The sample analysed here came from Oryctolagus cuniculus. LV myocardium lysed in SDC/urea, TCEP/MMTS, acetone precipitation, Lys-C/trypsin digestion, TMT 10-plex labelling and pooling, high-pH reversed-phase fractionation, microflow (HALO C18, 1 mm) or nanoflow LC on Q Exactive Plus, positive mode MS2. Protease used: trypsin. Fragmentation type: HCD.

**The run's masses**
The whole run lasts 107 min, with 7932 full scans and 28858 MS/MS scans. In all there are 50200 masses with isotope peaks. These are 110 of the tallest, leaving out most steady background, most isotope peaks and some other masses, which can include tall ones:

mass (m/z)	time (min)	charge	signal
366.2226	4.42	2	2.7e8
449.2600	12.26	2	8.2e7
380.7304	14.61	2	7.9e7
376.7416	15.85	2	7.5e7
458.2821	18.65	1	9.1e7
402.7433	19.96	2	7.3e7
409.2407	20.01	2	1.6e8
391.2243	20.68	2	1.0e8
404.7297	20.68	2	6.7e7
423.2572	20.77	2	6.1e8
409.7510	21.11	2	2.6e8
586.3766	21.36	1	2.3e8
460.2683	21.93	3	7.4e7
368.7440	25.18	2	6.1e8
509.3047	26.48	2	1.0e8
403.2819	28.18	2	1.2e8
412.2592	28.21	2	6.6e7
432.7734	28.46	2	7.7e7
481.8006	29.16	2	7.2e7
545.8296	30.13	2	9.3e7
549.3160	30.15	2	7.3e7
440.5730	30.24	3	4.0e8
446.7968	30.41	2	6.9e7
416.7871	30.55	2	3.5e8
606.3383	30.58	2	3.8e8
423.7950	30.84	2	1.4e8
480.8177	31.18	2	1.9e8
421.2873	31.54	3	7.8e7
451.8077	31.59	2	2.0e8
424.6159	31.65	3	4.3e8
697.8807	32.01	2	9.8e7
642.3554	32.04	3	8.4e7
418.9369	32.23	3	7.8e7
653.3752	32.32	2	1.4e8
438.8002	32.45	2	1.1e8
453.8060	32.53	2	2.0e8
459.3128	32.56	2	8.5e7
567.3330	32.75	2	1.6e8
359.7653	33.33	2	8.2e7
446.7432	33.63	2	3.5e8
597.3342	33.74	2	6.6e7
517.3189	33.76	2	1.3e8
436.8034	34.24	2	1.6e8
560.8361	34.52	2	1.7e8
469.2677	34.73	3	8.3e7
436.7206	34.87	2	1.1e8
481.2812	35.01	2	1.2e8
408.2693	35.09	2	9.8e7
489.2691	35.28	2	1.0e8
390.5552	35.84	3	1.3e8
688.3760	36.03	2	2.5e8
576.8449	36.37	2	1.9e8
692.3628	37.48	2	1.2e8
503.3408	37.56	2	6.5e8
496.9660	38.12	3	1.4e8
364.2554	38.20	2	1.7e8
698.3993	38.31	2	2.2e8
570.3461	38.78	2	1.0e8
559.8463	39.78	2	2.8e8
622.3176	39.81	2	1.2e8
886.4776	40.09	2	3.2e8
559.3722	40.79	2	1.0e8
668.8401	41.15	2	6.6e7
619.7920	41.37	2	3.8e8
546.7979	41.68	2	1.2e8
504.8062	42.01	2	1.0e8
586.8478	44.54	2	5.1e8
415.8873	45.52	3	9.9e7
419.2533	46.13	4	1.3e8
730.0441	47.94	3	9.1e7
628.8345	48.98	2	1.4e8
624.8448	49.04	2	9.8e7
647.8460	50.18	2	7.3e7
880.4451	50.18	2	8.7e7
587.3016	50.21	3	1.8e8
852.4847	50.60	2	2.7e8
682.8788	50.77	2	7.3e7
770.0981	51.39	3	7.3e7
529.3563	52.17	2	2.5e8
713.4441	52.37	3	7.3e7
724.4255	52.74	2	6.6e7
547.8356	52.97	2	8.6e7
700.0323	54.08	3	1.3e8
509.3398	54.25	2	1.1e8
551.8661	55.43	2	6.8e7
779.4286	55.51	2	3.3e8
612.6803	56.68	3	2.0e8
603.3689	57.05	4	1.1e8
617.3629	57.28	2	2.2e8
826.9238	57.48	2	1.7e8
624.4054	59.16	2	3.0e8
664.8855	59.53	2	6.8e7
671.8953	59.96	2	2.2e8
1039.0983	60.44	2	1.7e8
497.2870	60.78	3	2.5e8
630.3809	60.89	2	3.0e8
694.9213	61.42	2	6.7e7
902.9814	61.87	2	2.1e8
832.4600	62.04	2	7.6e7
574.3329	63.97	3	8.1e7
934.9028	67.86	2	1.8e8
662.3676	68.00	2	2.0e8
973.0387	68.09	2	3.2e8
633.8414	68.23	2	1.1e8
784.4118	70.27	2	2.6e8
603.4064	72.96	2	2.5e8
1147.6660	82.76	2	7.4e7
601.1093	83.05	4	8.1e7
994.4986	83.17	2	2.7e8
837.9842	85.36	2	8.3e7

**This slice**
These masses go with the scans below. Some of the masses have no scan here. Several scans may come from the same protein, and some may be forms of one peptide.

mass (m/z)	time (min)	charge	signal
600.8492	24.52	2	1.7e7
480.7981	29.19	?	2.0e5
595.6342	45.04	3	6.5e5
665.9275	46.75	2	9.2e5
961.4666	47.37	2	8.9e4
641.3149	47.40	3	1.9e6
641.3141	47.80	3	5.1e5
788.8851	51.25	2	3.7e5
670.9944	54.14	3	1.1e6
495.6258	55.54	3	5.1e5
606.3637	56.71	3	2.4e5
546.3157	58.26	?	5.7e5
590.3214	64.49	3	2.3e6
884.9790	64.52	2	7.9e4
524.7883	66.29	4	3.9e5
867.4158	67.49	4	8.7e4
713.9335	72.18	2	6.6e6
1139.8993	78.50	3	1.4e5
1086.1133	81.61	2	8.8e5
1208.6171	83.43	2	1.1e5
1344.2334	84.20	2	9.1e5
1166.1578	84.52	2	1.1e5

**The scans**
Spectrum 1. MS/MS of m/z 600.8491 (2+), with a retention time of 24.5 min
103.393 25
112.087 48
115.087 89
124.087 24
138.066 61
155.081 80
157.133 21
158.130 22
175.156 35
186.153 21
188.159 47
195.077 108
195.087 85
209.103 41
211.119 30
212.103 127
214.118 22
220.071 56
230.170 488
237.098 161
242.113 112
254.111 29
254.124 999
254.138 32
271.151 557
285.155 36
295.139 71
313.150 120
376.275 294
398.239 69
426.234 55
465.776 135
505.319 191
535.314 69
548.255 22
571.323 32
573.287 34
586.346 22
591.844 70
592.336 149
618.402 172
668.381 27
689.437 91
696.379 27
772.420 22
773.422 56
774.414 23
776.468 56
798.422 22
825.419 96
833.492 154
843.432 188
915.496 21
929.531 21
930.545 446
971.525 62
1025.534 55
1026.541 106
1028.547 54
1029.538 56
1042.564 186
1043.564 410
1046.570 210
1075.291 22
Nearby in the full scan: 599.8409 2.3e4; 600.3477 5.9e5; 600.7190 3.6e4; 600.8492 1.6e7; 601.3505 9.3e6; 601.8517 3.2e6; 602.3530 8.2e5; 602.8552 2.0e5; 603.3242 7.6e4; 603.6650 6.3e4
Peptide call: NRPGSALEK[+229.1629]
Confidence in the match: 0.99
From: Cytochrome b-c1 complex subunit 1, mitochondrial (UQCRC1, G1SGP1)
Fragment matches: 376.28 is y1+, 505.32 is y2+, 618.40 is y3+, 689.44 is y4+, 776.47 is y5+, 833.49 is y6+, 930.55 is y7+, 465.78 is y7++, 271.15 is b2+, 696.38 is b7+, 825.42 is b8+, 535.31 is y8-NH3++, 254.12 is b2-NH3+, 668.38 is a7+, 591.84 is precursor-H2O++, 592.34 is precursor-NH3++, 155.08 is int PG, 242.11 is int PGS, 313.15 is int PGSA, 426.23 is int PGSAL, 112.09 is imm. R-NH3, 230.17 is whole tag

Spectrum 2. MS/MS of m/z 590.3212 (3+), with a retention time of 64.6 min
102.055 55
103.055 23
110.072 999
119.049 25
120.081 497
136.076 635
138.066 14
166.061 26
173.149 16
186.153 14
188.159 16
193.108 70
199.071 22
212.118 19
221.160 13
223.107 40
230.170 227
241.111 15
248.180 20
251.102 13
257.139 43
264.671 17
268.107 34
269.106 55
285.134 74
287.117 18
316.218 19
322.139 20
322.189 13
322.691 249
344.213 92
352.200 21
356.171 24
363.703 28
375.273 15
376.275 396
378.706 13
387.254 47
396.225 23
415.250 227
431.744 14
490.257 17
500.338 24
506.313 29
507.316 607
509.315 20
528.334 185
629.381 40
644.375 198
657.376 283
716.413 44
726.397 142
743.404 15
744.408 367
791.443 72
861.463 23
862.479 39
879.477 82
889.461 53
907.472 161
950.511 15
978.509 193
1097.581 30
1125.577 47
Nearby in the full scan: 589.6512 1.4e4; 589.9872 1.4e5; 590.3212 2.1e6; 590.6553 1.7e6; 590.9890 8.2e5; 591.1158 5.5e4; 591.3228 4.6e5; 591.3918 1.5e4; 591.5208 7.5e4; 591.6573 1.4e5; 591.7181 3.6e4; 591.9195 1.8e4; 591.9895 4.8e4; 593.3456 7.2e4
Peptide call: [+229.1629]-NALESYAFHMK[+229.1629]
Confidence in the match: 0.99
From: Uncharacterized protein (G1TRC0)
Fragment matches: 376.28 is y1+, 507.32 is y2+, 644.38 is y3+, 322.69 is y3++, 791.44 is y4+, 396.23 is y4++, 862.48 is y5+, 431.74 is y5++, 344.21 is b1+, 415.25 is b2+, 528.33 is b3+, 657.38 is b4+, 744.41 is b5+, 907.47 is b6+, 978.51 is b7+, 1125.58 is b8+, 726.40 is b5-H2O+, 889.46 is b6-H2O+, 316.22 is a1+, 387.25 is a2+, 500.34 is a3+, 629.38 is a4+, 716.41 is a5+, 879.48 is a6+, 950.51 is a7+, 1097.58 is a8+, 223.11 is int SY-CO, 241.11 is int HM-CO, 251.10 is int SY, 257.14 is int FH-CO, 269.11 is int HM, 285.13 is int FH, 322.14 is int SYA, 356.17 is int AFH, 102.06 is imm. E, 110.07 is imm. H, 120.08 is imm. F, 136.08 is imm. Y, 230.17 is whole tag

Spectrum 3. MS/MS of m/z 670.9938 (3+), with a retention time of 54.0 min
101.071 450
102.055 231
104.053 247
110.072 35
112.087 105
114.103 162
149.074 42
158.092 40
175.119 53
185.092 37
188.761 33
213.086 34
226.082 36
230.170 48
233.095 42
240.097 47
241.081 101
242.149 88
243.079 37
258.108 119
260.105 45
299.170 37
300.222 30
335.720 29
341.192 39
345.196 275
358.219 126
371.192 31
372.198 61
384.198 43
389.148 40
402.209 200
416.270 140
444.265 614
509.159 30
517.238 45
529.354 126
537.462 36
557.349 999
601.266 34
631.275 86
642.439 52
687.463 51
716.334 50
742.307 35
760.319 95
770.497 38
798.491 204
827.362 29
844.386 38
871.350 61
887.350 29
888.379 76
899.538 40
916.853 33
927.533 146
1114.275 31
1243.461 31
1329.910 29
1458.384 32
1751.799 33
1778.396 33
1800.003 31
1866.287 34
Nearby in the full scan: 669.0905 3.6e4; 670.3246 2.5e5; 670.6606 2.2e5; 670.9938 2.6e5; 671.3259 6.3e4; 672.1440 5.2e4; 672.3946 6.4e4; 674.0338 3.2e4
Peptide call: [+229.1629]-DVILQEM[+15.9949]QENDGSMR as its M+1 isotope
Confidence in the match: 0.30
Close rivals: [+229.1629]-DVILQEMQENDGSM[+15.9949]R as its M+1 isotope 0.10
The peaks do not settle the modification site.
From: Cytochrome b-c1 complex subunit 1, mitochondrial (UQCRC1, G1SGP1), if the peptide is right
Fragment matches (best match): 175.12 is y1+, 345.20 is b1+, 444.27 is b2+, 557.35 is b3+, 798.49 is b5+, 927.53 is b6+, 158.09 is y1-NH3+, 416.27 is a2+, 529.35 is a3+, 770.50 is a5+, 899.54 is a6+, 240.10 is int QE-H2O, 242.15 is int LQ, 258.11 is int QE, 371.19 is int LQE, 101.07 is imm. Q, 102.06 is imm. E, 104.05 is imm. M, 112.09 is imm. R-NH3, 230.17 is whole tag

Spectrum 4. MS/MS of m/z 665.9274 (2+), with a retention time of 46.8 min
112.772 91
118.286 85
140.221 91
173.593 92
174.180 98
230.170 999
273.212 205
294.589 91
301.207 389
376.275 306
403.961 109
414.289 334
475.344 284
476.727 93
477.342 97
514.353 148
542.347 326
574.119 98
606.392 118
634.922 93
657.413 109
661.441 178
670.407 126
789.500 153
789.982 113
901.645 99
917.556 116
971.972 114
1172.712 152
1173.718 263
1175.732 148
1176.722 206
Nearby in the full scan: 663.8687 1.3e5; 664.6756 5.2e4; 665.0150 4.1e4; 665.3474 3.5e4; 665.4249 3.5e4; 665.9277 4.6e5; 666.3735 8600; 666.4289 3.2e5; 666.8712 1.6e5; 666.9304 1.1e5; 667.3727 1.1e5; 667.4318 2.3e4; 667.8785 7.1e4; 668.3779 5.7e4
Peptide call: [+229.1629]-ALQQSVVK[+229.1629]
Confidence in the match: 0.99
From: Phosducin-like protein 3 (PDCL3, G1SFH8)
Fragment matches: 376.28 is y1+, 475.34 is y2+, 661.44 is y4+, 789.50 is y5+, 917.56 is y6+, 301.21 is b1+, 414.29 is b2+, 542.35 is b3+, 670.41 is b4+, 273.21 is a1+, 514.35 is a3+, 657.41 is precursor-NH3++, 230.17 is whole tag

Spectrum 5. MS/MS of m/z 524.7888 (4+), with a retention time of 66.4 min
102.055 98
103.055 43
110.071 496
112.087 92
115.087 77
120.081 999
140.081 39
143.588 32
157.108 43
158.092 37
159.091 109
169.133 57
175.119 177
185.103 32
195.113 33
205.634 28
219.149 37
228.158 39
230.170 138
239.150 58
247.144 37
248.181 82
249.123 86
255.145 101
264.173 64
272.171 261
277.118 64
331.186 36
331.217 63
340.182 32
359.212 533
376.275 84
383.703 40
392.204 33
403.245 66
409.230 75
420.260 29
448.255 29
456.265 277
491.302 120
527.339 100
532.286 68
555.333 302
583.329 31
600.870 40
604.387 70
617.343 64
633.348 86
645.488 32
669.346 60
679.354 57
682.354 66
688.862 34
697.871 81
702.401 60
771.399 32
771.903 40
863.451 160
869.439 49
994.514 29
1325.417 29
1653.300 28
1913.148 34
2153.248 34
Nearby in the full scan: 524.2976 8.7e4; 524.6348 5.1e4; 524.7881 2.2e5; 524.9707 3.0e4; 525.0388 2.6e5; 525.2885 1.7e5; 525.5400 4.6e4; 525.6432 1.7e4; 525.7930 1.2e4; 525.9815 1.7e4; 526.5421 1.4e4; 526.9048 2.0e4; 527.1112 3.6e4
Peptide call: [+229.1629]-EPVFEFVRPPPYHPR
Confidence in the match: 0.99
From: Large ribosomal subunit protein mL38 (MRPL38, A0A5F9C3W0)
Fragment matches: 175.12 is y1+, 272.17 is y2+, 409.23 is y3+, 669.35 is y5+, 383.70 is y6++, 863.45 is y7+, 633.35 is y10++, 697.87 is y11++, 771.40 is y12++, 359.21 is b1+, 456.27 is b2+, 555.33 is b3+, 702.40 is b4+, 617.34 is b8++, 157.11 is y1-H2O+, 158.09 is y1-NH3+, 255.15 is y2-NH3+, 392.20 is y3-NH3+, 688.86 is y11-H2O++, 331.22 is a1+, 527.34 is a3+, 195.11 is int PP, 219.15 is int VF-CO, 247.14 is int VF, 249.12 is int FE-CO, 277.12 is int FE, 403.25 is int FVR, 532.29 is int EFVR, 102.06 is imm. E, 110.07 is imm. H, 112.09 is imm. R-NH3, 120.08 is imm. F, 230.17 is whole tag, 771.90 is y12++ iso1

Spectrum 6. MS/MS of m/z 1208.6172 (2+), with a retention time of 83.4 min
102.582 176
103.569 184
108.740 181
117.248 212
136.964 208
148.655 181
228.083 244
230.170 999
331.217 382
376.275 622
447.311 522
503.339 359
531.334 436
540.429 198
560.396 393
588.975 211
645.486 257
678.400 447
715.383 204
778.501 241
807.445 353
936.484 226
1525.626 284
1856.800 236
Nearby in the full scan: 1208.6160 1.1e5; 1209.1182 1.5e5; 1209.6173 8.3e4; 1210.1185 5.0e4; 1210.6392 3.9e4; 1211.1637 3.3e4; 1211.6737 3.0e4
Peptide call: [+229.1629]-TSLFEEDDEDDLFAIAK[+229.1629]
Confidence in the match: 0.99
From: FAM21/CAPZIP domain-containing protein (LOC100343496, U3KM44)
Fragment matches: 376.28 is y1+, 447.31 is y2+, 560.40 is y3+, 778.50 is y5+, 331.22 is b1+, 531.33 is b3+, 678.40 is b4+, 807.45 is b5+, 936.48 is b6+, 1525.63 is b11+, 503.34 is a3+, 230.17 is whole tag

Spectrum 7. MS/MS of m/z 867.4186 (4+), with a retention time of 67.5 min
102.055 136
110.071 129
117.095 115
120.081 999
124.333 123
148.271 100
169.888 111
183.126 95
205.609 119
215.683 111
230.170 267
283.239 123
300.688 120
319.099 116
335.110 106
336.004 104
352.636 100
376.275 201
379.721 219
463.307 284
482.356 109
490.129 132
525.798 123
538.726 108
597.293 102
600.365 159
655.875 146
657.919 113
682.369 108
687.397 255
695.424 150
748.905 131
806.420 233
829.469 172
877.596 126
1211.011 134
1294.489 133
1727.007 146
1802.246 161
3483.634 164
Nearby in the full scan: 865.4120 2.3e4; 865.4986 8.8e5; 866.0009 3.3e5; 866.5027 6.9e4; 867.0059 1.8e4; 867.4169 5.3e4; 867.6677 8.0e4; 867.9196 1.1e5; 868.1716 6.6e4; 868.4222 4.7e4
Peptide call: [+229.1629]-SPRPPASAGLFADDEEDDEDFFAASHSK[+229.1629]
Confidence in the match: 0.90
From: FAM21/CAPZIP domain-containing protein (LOC100343496, U3KM44)
Fragment matches: 376.28 is y1+, 463.31 is y2+, 600.37 is y3+, 300.69 is y3++, 687.40 is y4+, 379.72 is y5++, 829.47 is y6+, 525.80 is b9++, 655.88 is b11++, 748.91 is b13++, 806.42 is b14++, 102.06 is imm. E, 110.07 is imm. H, 120.08 is imm. F, 230.17 is whole tag

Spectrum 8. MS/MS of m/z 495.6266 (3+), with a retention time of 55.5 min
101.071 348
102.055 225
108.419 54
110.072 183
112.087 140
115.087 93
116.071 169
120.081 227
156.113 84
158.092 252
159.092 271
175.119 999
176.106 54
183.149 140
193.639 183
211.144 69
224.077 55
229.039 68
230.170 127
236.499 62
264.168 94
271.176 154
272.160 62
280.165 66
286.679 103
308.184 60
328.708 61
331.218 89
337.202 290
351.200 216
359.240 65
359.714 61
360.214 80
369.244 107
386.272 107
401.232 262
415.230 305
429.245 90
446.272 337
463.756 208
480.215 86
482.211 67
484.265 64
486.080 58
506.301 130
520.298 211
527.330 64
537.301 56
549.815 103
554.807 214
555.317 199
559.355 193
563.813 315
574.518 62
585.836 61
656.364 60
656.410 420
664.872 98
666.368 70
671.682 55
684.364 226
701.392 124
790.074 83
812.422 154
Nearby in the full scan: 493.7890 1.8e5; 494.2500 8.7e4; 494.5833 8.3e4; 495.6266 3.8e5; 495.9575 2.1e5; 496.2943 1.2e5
Peptide call: [+229.1629]-RWEQPLSALR
Confidence in the match: 0.90
From: Ubiquinone biosynthesis protein COQ4 homolog, mitochondrial (COQ4, G1TB44)
Fragment matches: 175.12 is y1+, 359.24 is y3+, 446.27 is y4+, 559.36 is y5+, 656.41 is y6+, 328.71 is y6++, 386.27 is b1+, 193.64 is b1++, 286.68 is b2++, 701.39 is b3+, 351.20 is b3++, 415.23 is b4++, 463.76 is b5++, 520.30 is b6++, 563.81 is b7++, 158.09 is y1-NH3+, 271.18 is y2-NH3+, 429.25 is y4-NH3+, 684.36 is b3-NH3+, 812.42 is b4-NH3+, 554.81 is b7-H2O++, 183.15 is int PL-CO, 211.14 is int PL, 272.16 is int LSA, 101.07 is imm. Q, 102.06 is imm. E, 112.09 is imm. R-NH3, 159.09 is imm. W, 230.17 is whole tag

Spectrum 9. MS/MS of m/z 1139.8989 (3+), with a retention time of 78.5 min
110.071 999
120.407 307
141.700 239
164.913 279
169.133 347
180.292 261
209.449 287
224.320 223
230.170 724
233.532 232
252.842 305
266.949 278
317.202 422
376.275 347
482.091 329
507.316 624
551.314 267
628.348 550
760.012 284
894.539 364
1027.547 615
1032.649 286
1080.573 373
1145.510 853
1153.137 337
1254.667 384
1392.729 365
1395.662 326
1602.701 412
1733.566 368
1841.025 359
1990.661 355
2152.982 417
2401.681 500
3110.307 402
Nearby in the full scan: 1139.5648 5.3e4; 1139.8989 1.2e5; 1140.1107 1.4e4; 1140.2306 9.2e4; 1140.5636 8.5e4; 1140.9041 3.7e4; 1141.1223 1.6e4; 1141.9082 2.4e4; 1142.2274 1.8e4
Peptide call: [+229.1629]-SPVDESGDEVQGGDVPVEHGVAPFFEMK[+229.1629] as its M+1 isotope
Confidence in the match: 0.80
Close rivals: [+229.1629]-SPVDESGDEVQ[+0.9840]GGDVPVEHGVAPFFEMK[+229.1629] 0.10
A deamidated peptide is hard to tell from a heavier isotope of the unmodified one.
From: Palladin (PALLD, A0A5F9DF02)
Fragment matches (best match): 376.28 is y1+, 507.32 is y2+, 1027.55 is y6+, 1254.67 is y9+, 317.20 is b1+, 628.35 is b4+, 1145.51 is b9+, 1080.57 is y7-H2O+, 110.07 is imm. H, 230.17 is whole tag

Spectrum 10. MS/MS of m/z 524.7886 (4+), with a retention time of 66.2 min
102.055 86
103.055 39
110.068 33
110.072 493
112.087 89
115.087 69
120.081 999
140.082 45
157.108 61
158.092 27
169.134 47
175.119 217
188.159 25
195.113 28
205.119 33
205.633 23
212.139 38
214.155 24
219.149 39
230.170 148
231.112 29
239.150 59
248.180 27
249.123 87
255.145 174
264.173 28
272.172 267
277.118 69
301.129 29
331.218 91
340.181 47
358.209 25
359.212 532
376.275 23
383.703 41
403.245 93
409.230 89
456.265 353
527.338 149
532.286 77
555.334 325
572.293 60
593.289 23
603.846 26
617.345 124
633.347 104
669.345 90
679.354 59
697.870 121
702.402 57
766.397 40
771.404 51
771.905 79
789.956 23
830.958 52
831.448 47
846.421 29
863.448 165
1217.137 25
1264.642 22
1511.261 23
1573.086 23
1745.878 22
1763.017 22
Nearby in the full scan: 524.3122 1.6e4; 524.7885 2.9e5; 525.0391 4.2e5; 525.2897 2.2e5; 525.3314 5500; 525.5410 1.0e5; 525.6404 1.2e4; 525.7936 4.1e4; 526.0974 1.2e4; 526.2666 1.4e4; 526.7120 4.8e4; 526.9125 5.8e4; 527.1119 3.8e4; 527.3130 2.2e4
The same precursor as scan 5 and at about the same time. Shared peaks include scan 5's y2+, y3+, y5+, y6++, y7+, y10++, y11++ and y12++.
Peptide call: [+229.1629]-EPVFEFVRPPPYHPR
Confidence in the match: 0.99
From: Large ribosomal subunit protein mL38 (MRPL38, A0A5F9C3W0)
Fragment matches: 175.12 is y1+, 272.17 is y2+, 409.23 is y3+, 205.12 is y3++, 572.29 is y4+, 669.35 is y5+, 766.40 is y6+, 383.70 is y6++, 863.45 is y7+, 633.35 is y10++, 697.87 is y11++, 771.40 is y12++, 359.21 is b1+, 456.27 is b2+, 555.33 is b3+, 702.40 is b4+, 831.45 is b5+, 617.35 is b8++, 157.11 is y1-H2O+, 158.09 is y1-NH3+, 255.15 is y2-NH3+, 846.42 is y7-NH3+, 331.22 is a1+, 527.34 is a3+, 195.11 is int PP, 249.12 is int FE-CO, 277.12 is int FE, 301.13 is int YH, 403.25 is int FVR, 532.29 is int EFVR, 102.06 is imm. E, 110.07 is imm. H, 112.09 is imm. R-NH3, 120.08 is imm. F, 230.17 is whole tag, 771.91 is y12++ iso1

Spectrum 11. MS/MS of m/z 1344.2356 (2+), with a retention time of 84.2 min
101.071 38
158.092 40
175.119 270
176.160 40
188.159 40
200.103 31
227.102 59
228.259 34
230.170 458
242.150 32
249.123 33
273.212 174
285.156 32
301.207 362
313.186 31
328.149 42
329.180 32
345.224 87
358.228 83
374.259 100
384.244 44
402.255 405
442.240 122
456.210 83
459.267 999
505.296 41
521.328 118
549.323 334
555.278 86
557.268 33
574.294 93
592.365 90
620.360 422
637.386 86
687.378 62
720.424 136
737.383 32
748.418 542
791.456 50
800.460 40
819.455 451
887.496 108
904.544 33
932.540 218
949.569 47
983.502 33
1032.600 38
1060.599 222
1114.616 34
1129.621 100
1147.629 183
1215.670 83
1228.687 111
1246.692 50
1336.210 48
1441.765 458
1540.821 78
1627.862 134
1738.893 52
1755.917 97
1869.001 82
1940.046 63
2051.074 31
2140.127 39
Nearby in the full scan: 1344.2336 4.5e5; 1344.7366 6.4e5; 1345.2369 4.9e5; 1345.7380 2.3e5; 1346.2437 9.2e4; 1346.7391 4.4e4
Peptide call: [+229.1629]-ATFAQALQSVPETQVSLLDNGLR
Confidence in the match: 0.99
From: Cytochrome b-c1 complex subunit 1, mitochondrial (UQCRC1, G1SGP1)
Fragment matches: 175.12 is y1+, 345.22 is y3+, 459.27 is y4+, 574.29 is y5+, 687.38 is y6+, 800.46 is y7+, 887.50 is y8+, 1114.62 is y10+, 1215.67 is y11+, 1441.77 is y13+, 1540.82 is y14+, 1627.86 is y15+, 1755.92 is y16+, 1869.00 is y17+, 1940.05 is y18+, 301.21 is b1+, 402.26 is b2+, 549.32 is b3+, 620.36 is b4+, 748.42 is b5+, 819.46 is b6+, 932.54 is b7+, 1060.60 is b8+, 1147.63 is b9+, 1246.69 is b10+, 158.09 is y1-NH3+, 442.24 is y4-NH3+, 557.27 is y5-NH3+, 1738.89 is y16-NH3+, 2051.07 is y19-NH3+, 384.24 is b2-H2O+, 1129.62 is b9-H2O+, 1228.69 is b10-H2O+, 273.21 is a1+, 374.26 is a2+, 521.33 is a3+, 592.37 is a4+, 720.42 is a5+, 791.46 is a6+, 904.54 is a7+, 1032.60 is a8+, 200.10 is int AQ, 227.10 is int PE, 242.15 is int LQ, 249.12 is int TF, 285.16 is int NGL, 313.19 is int QAL, 328.15 is int PET, 329.18 is int LQS, 456.21 is int PETQ, 555.28 is int PETQV, 101.07 is imm. Q, 230.17 is whole tag

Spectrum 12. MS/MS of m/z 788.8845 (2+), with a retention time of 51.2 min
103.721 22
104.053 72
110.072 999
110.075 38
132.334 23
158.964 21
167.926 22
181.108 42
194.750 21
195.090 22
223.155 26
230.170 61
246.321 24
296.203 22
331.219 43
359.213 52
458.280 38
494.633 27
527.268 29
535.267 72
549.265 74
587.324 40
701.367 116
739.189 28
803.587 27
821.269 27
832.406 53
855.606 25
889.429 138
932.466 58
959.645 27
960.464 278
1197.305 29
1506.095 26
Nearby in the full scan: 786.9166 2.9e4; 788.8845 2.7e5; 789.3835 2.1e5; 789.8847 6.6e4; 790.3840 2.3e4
Peptide call: [+229.1629]-EVENMGAHLNAY
Confidence in the match: 0.99
From: Cytochrome b-c1 complex subunit 1, mitochondrial (UQCRC1, G1SGP1)
Fragment matches: 359.21 is b1+, 458.28 is b2+, 587.32 is b3+, 701.37 is b4+, 832.41 is b5+, 889.43 is b6+, 960.46 is b7+, 549.27 is b8++, 331.22 is a1+, 932.47 is a7+, 104.05 is imm. M, 110.07 is imm. H, 230.17 is whole tag

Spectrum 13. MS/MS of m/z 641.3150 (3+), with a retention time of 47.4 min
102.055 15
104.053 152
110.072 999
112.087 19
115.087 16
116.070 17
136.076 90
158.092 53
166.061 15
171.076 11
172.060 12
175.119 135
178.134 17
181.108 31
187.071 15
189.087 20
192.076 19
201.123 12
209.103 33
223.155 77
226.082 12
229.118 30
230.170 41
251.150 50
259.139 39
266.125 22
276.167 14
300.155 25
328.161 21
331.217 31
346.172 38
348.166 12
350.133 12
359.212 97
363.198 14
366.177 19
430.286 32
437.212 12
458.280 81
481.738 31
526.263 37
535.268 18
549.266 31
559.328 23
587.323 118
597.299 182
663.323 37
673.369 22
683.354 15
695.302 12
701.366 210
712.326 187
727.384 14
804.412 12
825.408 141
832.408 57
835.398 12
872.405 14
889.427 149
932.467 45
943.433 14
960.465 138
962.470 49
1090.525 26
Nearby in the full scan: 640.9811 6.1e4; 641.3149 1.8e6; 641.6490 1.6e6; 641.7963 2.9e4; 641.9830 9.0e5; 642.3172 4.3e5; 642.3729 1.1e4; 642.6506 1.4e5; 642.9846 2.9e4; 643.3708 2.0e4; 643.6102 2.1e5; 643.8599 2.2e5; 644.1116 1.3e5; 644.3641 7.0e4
Compared with scan 12, this peptide measures about 345.17 Da heavier. The peaks in common include scan 12's b1+, b2+, b3+, b4+, b5+, b6+, b7+ and b8++.
Peptide call: [+229.1629]-EVENMGAHLN[+0.9840]AYSTR
Confidence in the match: 0.99
From: Cytochrome b-c1 complex subunit 1, mitochondrial (UQCRC1, G1SGP1)
Fragment matches: 175.12 is y1+, 276.17 is y2+, 363.20 is y3+, 526.26 is y4+, 597.30 is y5+, 712.33 is y6+, 825.41 is y7+, 962.47 is y8+, 481.74 is y8++, 1090.53 is y10+, 359.21 is b1+, 458.28 is b2+, 587.32 is b3+, 701.37 is b4+, 832.41 is b5+, 889.43 is b6+, 960.47 is b7+, 549.27 is b8++, 663.32 is b10++, 158.09 is y1-NH3+, 259.14 is y2-NH3+, 346.17 is y3-NH3+, 695.30 is y6-NH3+, 683.35 is b4-H2O+, 872.41 is b6-NH3+, 943.43 is b7-NH3+, 331.22 is a1+, 430.29 is a2+, 559.33 is a3+, 673.37 is a4+, 804.41 is a5+, 932.47 is a7+, 171.08 is int ST-H2O, 181.11 is int AH-CO, 187.07 is int N[+0.9840]A, 189.09 is int ST, 201.12 is int VE-CO, 209.10 is int AH, 223.16 is int HL-CO, 229.12 is int VE, 251.15 is int HL, 266.13 is int GAH, 300.16 is int LN[+0.9840]A, 350.13 is int N[+0.9840]AY, 366.18 is int HLN[+0.9840], 437.21 is int AHLN[+0.9840], 102.06 is imm. E, 104.05 is imm. M, 110.07 is imm. H, 112.09 is imm. R-NH3, 136.08 is imm. Y, 230.17 is whole tag

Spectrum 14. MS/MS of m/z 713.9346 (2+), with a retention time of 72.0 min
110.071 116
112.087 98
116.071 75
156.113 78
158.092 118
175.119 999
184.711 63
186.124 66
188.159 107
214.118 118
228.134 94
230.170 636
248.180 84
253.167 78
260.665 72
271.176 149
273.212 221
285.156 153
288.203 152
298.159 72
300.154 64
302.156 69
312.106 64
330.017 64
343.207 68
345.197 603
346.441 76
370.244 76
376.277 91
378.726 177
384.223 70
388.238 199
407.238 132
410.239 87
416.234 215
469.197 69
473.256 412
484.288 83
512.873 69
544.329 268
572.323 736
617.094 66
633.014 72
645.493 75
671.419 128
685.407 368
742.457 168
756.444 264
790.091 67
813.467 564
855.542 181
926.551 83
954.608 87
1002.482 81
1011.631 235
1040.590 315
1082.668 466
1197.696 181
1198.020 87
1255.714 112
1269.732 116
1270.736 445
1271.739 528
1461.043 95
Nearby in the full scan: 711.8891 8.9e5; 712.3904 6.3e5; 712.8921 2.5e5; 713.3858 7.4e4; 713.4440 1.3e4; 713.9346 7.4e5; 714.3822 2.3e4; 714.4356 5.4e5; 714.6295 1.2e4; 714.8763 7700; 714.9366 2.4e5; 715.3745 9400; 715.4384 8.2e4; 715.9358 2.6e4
Peptide call: [+229.1629]-DAGVIAGLNVLR
Confidence in the match: 0.99
From: Uncharacterized protein (G1TRC0)
Fragment matches: 175.12 is y1+, 288.20 is y2+, 671.42 is y6+, 742.46 is y7+, 855.54 is y8+, 954.61 is y9+, 1011.63 is y10+, 1082.67 is y11+, 345.20 is b1+, 416.23 is b2+, 473.26 is b3+, 572.32 is b4+, 685.41 is b5+, 756.44 is b6+, 813.47 is b7+, 926.55 is b8+, 1040.59 is b9+, 158.09 is y1-NH3+, 271.18 is y2-NH3+, 370.24 is y3-NH3+, 484.29 is y4-NH3+, 388.24 is a2+, 544.33 is a4+, 186.12 is int NV-CO, 214.12 is int NV, 228.13 is int LN, 285.16 is int GLN, 384.22 is int GLNV, 112.09 is imm. R-NH3, 230.17 is whole tag

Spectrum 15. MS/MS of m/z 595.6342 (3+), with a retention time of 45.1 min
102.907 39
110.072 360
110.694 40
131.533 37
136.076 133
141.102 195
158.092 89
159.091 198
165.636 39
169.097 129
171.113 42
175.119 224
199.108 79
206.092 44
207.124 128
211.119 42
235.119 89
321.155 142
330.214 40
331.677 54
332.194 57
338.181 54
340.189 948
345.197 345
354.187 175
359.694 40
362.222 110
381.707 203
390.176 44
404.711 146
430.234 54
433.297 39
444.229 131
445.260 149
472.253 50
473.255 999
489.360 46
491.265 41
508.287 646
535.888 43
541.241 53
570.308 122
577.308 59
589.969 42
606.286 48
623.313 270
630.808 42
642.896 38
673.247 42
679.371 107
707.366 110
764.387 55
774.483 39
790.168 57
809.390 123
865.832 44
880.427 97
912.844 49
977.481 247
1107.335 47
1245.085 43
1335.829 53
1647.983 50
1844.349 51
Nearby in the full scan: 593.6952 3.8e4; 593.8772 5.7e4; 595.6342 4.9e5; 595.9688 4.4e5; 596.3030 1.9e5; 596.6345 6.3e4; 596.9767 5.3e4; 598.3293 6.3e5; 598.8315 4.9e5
Peptide call: [+229.1629]-DQPHTPAWN[+0.9840]AVYR
Confidence in the match: 0.99
From: Cadherin-2 (CDH2, B7NZB4)
Fragment matches: 175.12 is y1+, 338.18 is y2+, 508.29 is y4+, 623.31 is y5+, 809.39 is y6+, 880.43 is y7+, 977.48 is y8+, 345.20 is b1+, 473.26 is b2+, 570.31 is b3+, 707.37 is b4+, 354.19 is b4++, 404.71 is b5++, 158.09 is y1-NH3+, 321.16 is y2-NH3+, 491.27 is y4-NH3+, 606.29 is y5-NH3+, 444.23 is b6-H2O++, 445.26 is a2+, 679.37 is a4+, 141.10 is int PA-CO, 169.10 is int PA, 171.11 is int AV, 199.11 is int TP, 207.12 is int PH-CO, 235.12 is int PH, 541.24 is int PAWN[+0.9840]A, 110.07 is imm. H, 136.08 is imm. Y, 159.09 is imm. W

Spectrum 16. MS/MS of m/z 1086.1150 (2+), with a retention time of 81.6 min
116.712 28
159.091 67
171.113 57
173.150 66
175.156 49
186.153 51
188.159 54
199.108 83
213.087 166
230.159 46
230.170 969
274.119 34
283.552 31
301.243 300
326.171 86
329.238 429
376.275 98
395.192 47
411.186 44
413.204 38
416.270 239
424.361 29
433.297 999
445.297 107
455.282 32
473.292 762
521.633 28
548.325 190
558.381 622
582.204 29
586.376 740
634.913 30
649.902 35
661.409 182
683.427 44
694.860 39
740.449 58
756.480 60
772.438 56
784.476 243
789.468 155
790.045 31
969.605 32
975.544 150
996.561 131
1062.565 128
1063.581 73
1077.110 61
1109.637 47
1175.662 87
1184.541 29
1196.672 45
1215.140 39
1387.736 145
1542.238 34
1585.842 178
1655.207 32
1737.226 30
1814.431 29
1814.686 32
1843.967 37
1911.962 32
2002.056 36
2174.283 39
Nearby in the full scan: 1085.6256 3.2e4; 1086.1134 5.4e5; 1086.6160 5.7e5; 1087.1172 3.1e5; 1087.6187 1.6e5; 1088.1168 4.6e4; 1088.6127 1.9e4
Peptide call: [+229.1629]-VSGLPTPDLSWQLDGK[+229.1629]
Confidence in the match: 0.99
From: Palladin (PALLD, A0A5F9DF02)
Fragment matches: 376.28 is y1+, 433.30 is y2+, 548.33 is y3+, 661.41 is y4+, 789.47 is y5+, 975.54 is y6+, 1175.66 is y8+, 1387.74 is y10+, 1585.84 is y12+, 329.24 is b1+, 416.27 is b2+, 473.29 is b3+, 586.38 is b4+, 683.43 is b5+, 784.48 is b6+, 996.56 is b8+, 1109.64 is b9+, 1196.67 is b10+, 772.44 is y5-NH3+, 455.28 is b3-H2O+, 301.24 is a1+, 445.30 is a3+, 558.38 is a4+, 756.48 is a6+, 1077.11 is precursor-H2O++, 171.11 is int GL, 199.11 is int PT, 213.09 is int PD, 274.12 is int SW, 326.17 is int PDL, 411.19 is int PTPD, 413.20 is int PDLS, 159.09 is imm. W, 230.17 is whole tag

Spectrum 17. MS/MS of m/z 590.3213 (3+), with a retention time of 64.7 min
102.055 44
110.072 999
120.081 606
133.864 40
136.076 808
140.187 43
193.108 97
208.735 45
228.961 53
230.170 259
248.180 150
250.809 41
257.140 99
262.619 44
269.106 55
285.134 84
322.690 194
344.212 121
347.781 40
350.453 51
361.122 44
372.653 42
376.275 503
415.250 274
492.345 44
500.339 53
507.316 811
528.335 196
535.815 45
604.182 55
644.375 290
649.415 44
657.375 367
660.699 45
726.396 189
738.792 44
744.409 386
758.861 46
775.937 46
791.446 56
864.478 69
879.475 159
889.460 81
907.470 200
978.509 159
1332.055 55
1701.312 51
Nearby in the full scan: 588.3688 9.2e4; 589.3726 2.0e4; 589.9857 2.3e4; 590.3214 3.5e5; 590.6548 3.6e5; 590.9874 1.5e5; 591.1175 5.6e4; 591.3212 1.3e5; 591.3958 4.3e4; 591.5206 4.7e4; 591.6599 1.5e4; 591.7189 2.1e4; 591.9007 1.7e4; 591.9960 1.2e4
Same precursor as scan 2 and at about the same time. Shared peaks include that scan's b5+, b6+, b7+, y1+, y2+, y3+, y3++ and y4+.
Peptide call: [+229.1629]-NALESYAFHMK[+229.1629]
Confidence in the match: 0.99
From: Uncharacterized protein (G1TRC0)
Fragment matches: 376.28 is y1+, 507.32 is y2+, 644.38 is y3+, 322.69 is y3++, 791.45 is y4+, 344.21 is b1+, 415.25 is b2+, 528.34 is b3+, 657.38 is b4+, 744.41 is b5+, 907.47 is b6+, 978.51 is b7+, 726.40 is b5-H2O+, 889.46 is b6-H2O+, 500.34 is a3+, 879.48 is a6+, 257.14 is int FH-CO, 269.11 is int HM, 285.13 is int FH, 102.06 is imm. E, 110.07 is imm. H, 120.08 is imm. F, 136.08 is imm. Y, 230.17 is whole tag

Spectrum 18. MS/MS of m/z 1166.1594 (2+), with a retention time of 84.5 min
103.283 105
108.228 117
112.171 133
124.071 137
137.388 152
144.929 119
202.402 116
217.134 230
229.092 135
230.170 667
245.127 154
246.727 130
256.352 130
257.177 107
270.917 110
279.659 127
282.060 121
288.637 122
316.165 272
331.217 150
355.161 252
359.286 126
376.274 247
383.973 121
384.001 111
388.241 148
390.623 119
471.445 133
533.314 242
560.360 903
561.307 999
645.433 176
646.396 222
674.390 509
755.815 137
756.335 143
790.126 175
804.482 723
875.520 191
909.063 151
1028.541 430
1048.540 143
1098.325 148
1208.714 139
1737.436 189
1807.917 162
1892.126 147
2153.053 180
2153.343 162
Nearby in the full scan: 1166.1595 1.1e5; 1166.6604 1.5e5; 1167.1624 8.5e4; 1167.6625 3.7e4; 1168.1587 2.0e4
Peptide call: [+229.1629]-TTELPAADPFALAPFPSK[+229.1629]
Confidence in the match: 0.90
From: non-specific serine/threonine protein kinase (AAK1, A0A5F9CB44)
Fragment matches: 376.27 is y1+, 560.36 is y3+, 804.48 is y5+, 875.52 is y6+, 331.22 is b1+, 561.31 is b3+, 674.39 is b4+, 1028.54 is b8+, 533.31 is a3+, 646.40 is a4+, 217.13 is int PF-CO, 245.13 is int PF, 316.17 is int PFA, 355.16 is int PAAD, 230.17 is whole tag

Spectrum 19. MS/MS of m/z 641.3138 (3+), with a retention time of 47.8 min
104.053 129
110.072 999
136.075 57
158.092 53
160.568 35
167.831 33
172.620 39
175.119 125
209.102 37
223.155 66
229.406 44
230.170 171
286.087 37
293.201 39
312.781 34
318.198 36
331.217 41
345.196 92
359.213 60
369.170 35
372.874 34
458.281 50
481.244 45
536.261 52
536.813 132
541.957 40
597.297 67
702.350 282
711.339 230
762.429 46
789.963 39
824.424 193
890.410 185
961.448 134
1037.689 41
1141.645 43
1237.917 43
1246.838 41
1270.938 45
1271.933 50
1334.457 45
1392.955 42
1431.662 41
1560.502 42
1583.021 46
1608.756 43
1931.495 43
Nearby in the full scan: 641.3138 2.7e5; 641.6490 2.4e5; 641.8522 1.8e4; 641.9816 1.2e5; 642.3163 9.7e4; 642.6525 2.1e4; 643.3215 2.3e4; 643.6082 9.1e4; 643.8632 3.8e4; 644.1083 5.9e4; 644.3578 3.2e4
Same precursor as scan 13 and at about the same time. A modification may sit on another residue here, which would move the fragments between the two sites. Recurring here: scan 13's b1+, b2+, y1+ and y5+.
Peptide call: [+229.1629]-EVEN[+0.9840]MGAHLNAYSTR
Confidence in the match: 0.98
From: Cytochrome b-c1 complex subunit 1, mitochondrial (UQCRC1, G1SGP1)
Fragment matches: 175.12 is y1+, 597.30 is y5+, 711.34 is y6+, 824.42 is y7+, 481.24 is y8++, 359.21 is b1+, 458.28 is b2+, 702.35 is b4+, 890.41 is b6+, 961.45 is b7+, 158.09 is y1-NH3+, 331.22 is a1+, 209.10 is int AH, 104.05 is imm. M, 110.07 is imm. H, 136.08 is imm. Y, 230.17 is whole tag

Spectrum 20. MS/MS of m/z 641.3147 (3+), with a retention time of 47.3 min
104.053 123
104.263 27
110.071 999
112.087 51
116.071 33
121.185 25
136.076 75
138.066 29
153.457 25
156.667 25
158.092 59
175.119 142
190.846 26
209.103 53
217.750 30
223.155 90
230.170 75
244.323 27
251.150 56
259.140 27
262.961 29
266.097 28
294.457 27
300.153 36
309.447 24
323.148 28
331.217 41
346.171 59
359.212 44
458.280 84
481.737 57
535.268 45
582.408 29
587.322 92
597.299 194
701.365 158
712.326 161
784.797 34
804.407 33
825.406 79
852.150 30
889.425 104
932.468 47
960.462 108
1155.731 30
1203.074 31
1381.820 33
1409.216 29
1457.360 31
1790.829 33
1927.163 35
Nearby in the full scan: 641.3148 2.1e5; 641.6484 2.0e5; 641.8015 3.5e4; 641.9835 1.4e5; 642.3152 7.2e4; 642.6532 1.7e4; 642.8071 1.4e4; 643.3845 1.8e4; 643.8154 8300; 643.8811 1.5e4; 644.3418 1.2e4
The same precursor as scan 13 and at about the same time. Recurring here: that scan's b4+, b6+, b7+, y1+, y5+, y6+, y7+ and y8++.
Peptide call: [+229.1629]-EVENMGAHLN[+0.9840]AYSTR
Confidence in the match: 0.99
From: Cytochrome b-c1 complex subunit 1, mitochondrial (UQCRC1, G1SGP1)
Fragment matches: 175.12 is y1+, 597.30 is y5+, 712.33 is y6+, 825.41 is y7+, 481.74 is y8++, 359.21 is b1+, 458.28 is b2+, 587.32 is b3+, 701.37 is b4+, 889.43 is b6+, 960.46 is b7+, 158.09 is y1-NH3+, 259.14 is y2-NH3+, 346.17 is y3-NH3+, 331.22 is a1+, 932.47 is a7+, 209.10 is int AH, 223.16 is int HL-CO, 251.15 is int HL, 300.15 is int LN[+0.9840]A, 104.05 is imm. M, 110.07 is imm. H, 112.09 is imm. R-NH3, 136.08 is imm. Y, 230.17 is whole tag

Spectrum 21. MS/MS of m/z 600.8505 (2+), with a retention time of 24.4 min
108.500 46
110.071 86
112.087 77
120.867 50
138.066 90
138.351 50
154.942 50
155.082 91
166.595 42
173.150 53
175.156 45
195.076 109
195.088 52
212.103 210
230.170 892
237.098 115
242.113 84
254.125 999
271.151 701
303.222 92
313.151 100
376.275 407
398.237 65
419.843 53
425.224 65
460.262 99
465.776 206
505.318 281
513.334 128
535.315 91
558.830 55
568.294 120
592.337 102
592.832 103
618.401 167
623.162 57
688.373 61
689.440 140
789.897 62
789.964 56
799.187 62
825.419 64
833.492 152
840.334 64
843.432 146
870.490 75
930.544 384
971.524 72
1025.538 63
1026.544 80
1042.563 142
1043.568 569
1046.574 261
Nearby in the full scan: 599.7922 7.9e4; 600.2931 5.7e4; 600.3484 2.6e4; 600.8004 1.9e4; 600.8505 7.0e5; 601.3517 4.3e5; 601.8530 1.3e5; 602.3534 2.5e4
The same precursor as scan 1 and at about the same time. The peaks in common include that scan's b8+, y1+, y2+, y3+, y4+, y6+, y7+ and y7++.
Peptide call: NRPGSALEK[+229.1629]
Confidence in the match: 0.99
From: Cytochrome b-c1 complex subunit 1, mitochondrial (UQCRC1, G1SGP1)
Fragment matches: 376.28 is y1+, 505.32 is y2+, 618.40 is y3+, 689.44 is y4+, 833.49 is y6+, 930.54 is y7+, 465.78 is y7++, 271.15 is b2+, 425.22 is b4+, 825.42 is b8+, 535.32 is y8-NH3++, 254.13 is b2-NH3+, 592.34 is precursor-NH3++, 155.08 is int PG, 242.11 is int PGS, 313.15 is int PGSA, 112.09 is imm. R-NH3, 230.17 is whole tag

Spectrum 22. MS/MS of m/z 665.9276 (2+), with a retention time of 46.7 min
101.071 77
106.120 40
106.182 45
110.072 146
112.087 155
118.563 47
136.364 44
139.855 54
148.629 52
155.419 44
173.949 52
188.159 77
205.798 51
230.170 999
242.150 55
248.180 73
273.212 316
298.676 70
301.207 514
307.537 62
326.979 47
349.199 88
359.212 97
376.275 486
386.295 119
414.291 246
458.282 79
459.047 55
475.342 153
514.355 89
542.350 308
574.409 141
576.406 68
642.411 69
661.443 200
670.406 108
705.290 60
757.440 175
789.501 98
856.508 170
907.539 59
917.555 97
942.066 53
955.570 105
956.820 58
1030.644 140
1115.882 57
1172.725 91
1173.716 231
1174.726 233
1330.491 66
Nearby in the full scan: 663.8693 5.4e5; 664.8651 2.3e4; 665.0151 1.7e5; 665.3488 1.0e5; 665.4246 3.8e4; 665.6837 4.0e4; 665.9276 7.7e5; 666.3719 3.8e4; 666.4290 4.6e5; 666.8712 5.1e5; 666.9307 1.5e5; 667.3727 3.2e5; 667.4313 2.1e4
Same precursor as scan 4 and at about the same time. The peaks in common include scan 4's b2+, b3+, b4+, y1+, y2+, y4+, y5+ and y6+.
Peptide call: [+229.1629]-ALQQSVVK[+229.1629]
Confidence in the match: 0.99
From: Phosducin-like protein 3 (PDCL3, G1SFH8)
Fragment matches: 376.28 is y1+, 475.34 is y2+, 574.41 is y3+, 661.44 is y4+, 789.50 is y5+, 917.56 is y6+, 1030.64 is y7+, 301.21 is b1+, 414.29 is b2+, 542.35 is b3+, 670.41 is b4+, 757.44 is b5+, 856.51 is b6+, 955.57 is b7+, 273.21 is a1+, 386.30 is a2+, 514.36 is a3+, 642.41 is a4+, 242.15 is int LQ, 101.07 is imm. Q, 230.17 is whole tag

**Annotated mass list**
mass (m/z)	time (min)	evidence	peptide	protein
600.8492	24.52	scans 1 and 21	NRPGSALEK[+229.1629]	UQCRC1
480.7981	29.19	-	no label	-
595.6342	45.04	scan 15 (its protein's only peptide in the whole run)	[+229.1629]-DQPHTPAWN[+0.9840]AVYR	CDH2 (rests on one peptide)
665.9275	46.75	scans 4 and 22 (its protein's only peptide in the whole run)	[+229.1629]-ALQQSVVK[+229.1629]	PDCL3 (rests on one peptide)
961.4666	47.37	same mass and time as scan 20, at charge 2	[+229.1629]-EVENMGAHLN[+0.9840]AYSTR	UQCRC1
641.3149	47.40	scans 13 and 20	[+229.1629]-EVENMGAHLN[+0.9840]AYSTR	UQCRC1
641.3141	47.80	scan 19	[+229.1629]-EVEN[+0.9840]MGAHLNAYSTR	UQCRC1
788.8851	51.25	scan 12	[+229.1629]-EVENMGAHLNAY	UQCRC1
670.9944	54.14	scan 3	[+229.1629]-DVILQEM[+15.9949]QENDGSMR as its M+1 isotope (only a guess)	UQCRC1, if the peptide is right
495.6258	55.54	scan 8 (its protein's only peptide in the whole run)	[+229.1629]-RWEQPLSALR	COQ4 (rests on one peptide)
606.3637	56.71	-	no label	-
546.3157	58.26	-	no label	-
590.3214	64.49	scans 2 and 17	[+229.1629]-NALESYAFHMK[+229.1629]	Uncharacterized protein (G1TRC0)
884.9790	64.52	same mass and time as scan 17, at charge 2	[+229.1629]-NALESYAFHMK[+229.1629]	Uncharacterized protein (G1TRC0)
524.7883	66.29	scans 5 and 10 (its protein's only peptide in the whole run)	[+229.1629]-EPVFEFVRPPPYHPR	MRPL38 (rests on one peptide)
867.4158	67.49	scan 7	[+229.1629]-SPRPPASAGLFADDEEDDEDFFAASHSK[+229.1629]	FAM21/CAPZIP domain-containing protein (U3KM44)
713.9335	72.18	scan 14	[+229.1629]-DAGVIAGLNVLR	Uncharacterized protein (G1TRC0)
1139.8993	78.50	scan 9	[+229.1629]-SPVDESGDEVQGGDVPVEHGVAPFFEMK[+229.1629] as its M+1 isotope (uncertain)	PALLD
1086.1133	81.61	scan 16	[+229.1629]-VSGLPTPDLSWQLDGK[+229.1629]	PALLD
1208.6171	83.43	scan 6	[+229.1629]-TSLFEEDDEDDLFAIAK[+229.1629]	FAM21/CAPZIP domain-containing protein (U3KM44)
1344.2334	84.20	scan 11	[+229.1629]-ATFAQALQSVPETQVSLLDNGLR	UQCRC1
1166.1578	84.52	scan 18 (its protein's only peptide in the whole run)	[+229.1629]-TTELPAADPFALAPFPSK[+229.1629]	AAK1 (rests on one peptide)

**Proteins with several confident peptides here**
- Scans 1, 11, 12, 13, 19, 20 and 21: 4 peptides of Cytochrome b-c1 complex subunit 1, mitochondrial (UQCRC1, G1SGP1). These scans cover residues 36-58 and 103-126 of its 480 residues. Scan 3 may belong here too.
- Scans 2, 14 and 17: 2 peptides of Uncharacterized protein (G1TRC0). These scans cover residues 160-171 and 540-550 of its 681 residues.
- Scans 6 and 7: 2 peptides of FAM21/CAPZIP domain-containing protein (LOC100343496, U3KM44). These scans cover residues 414-441 and 631-647 of its 1310 residues.
- Scans 9 and 16: 2 peptides of Palladin (PALLD, A0A5F9DF02). These scans cover residues 1025-1052 and 1204-1219 of its 1429 residues.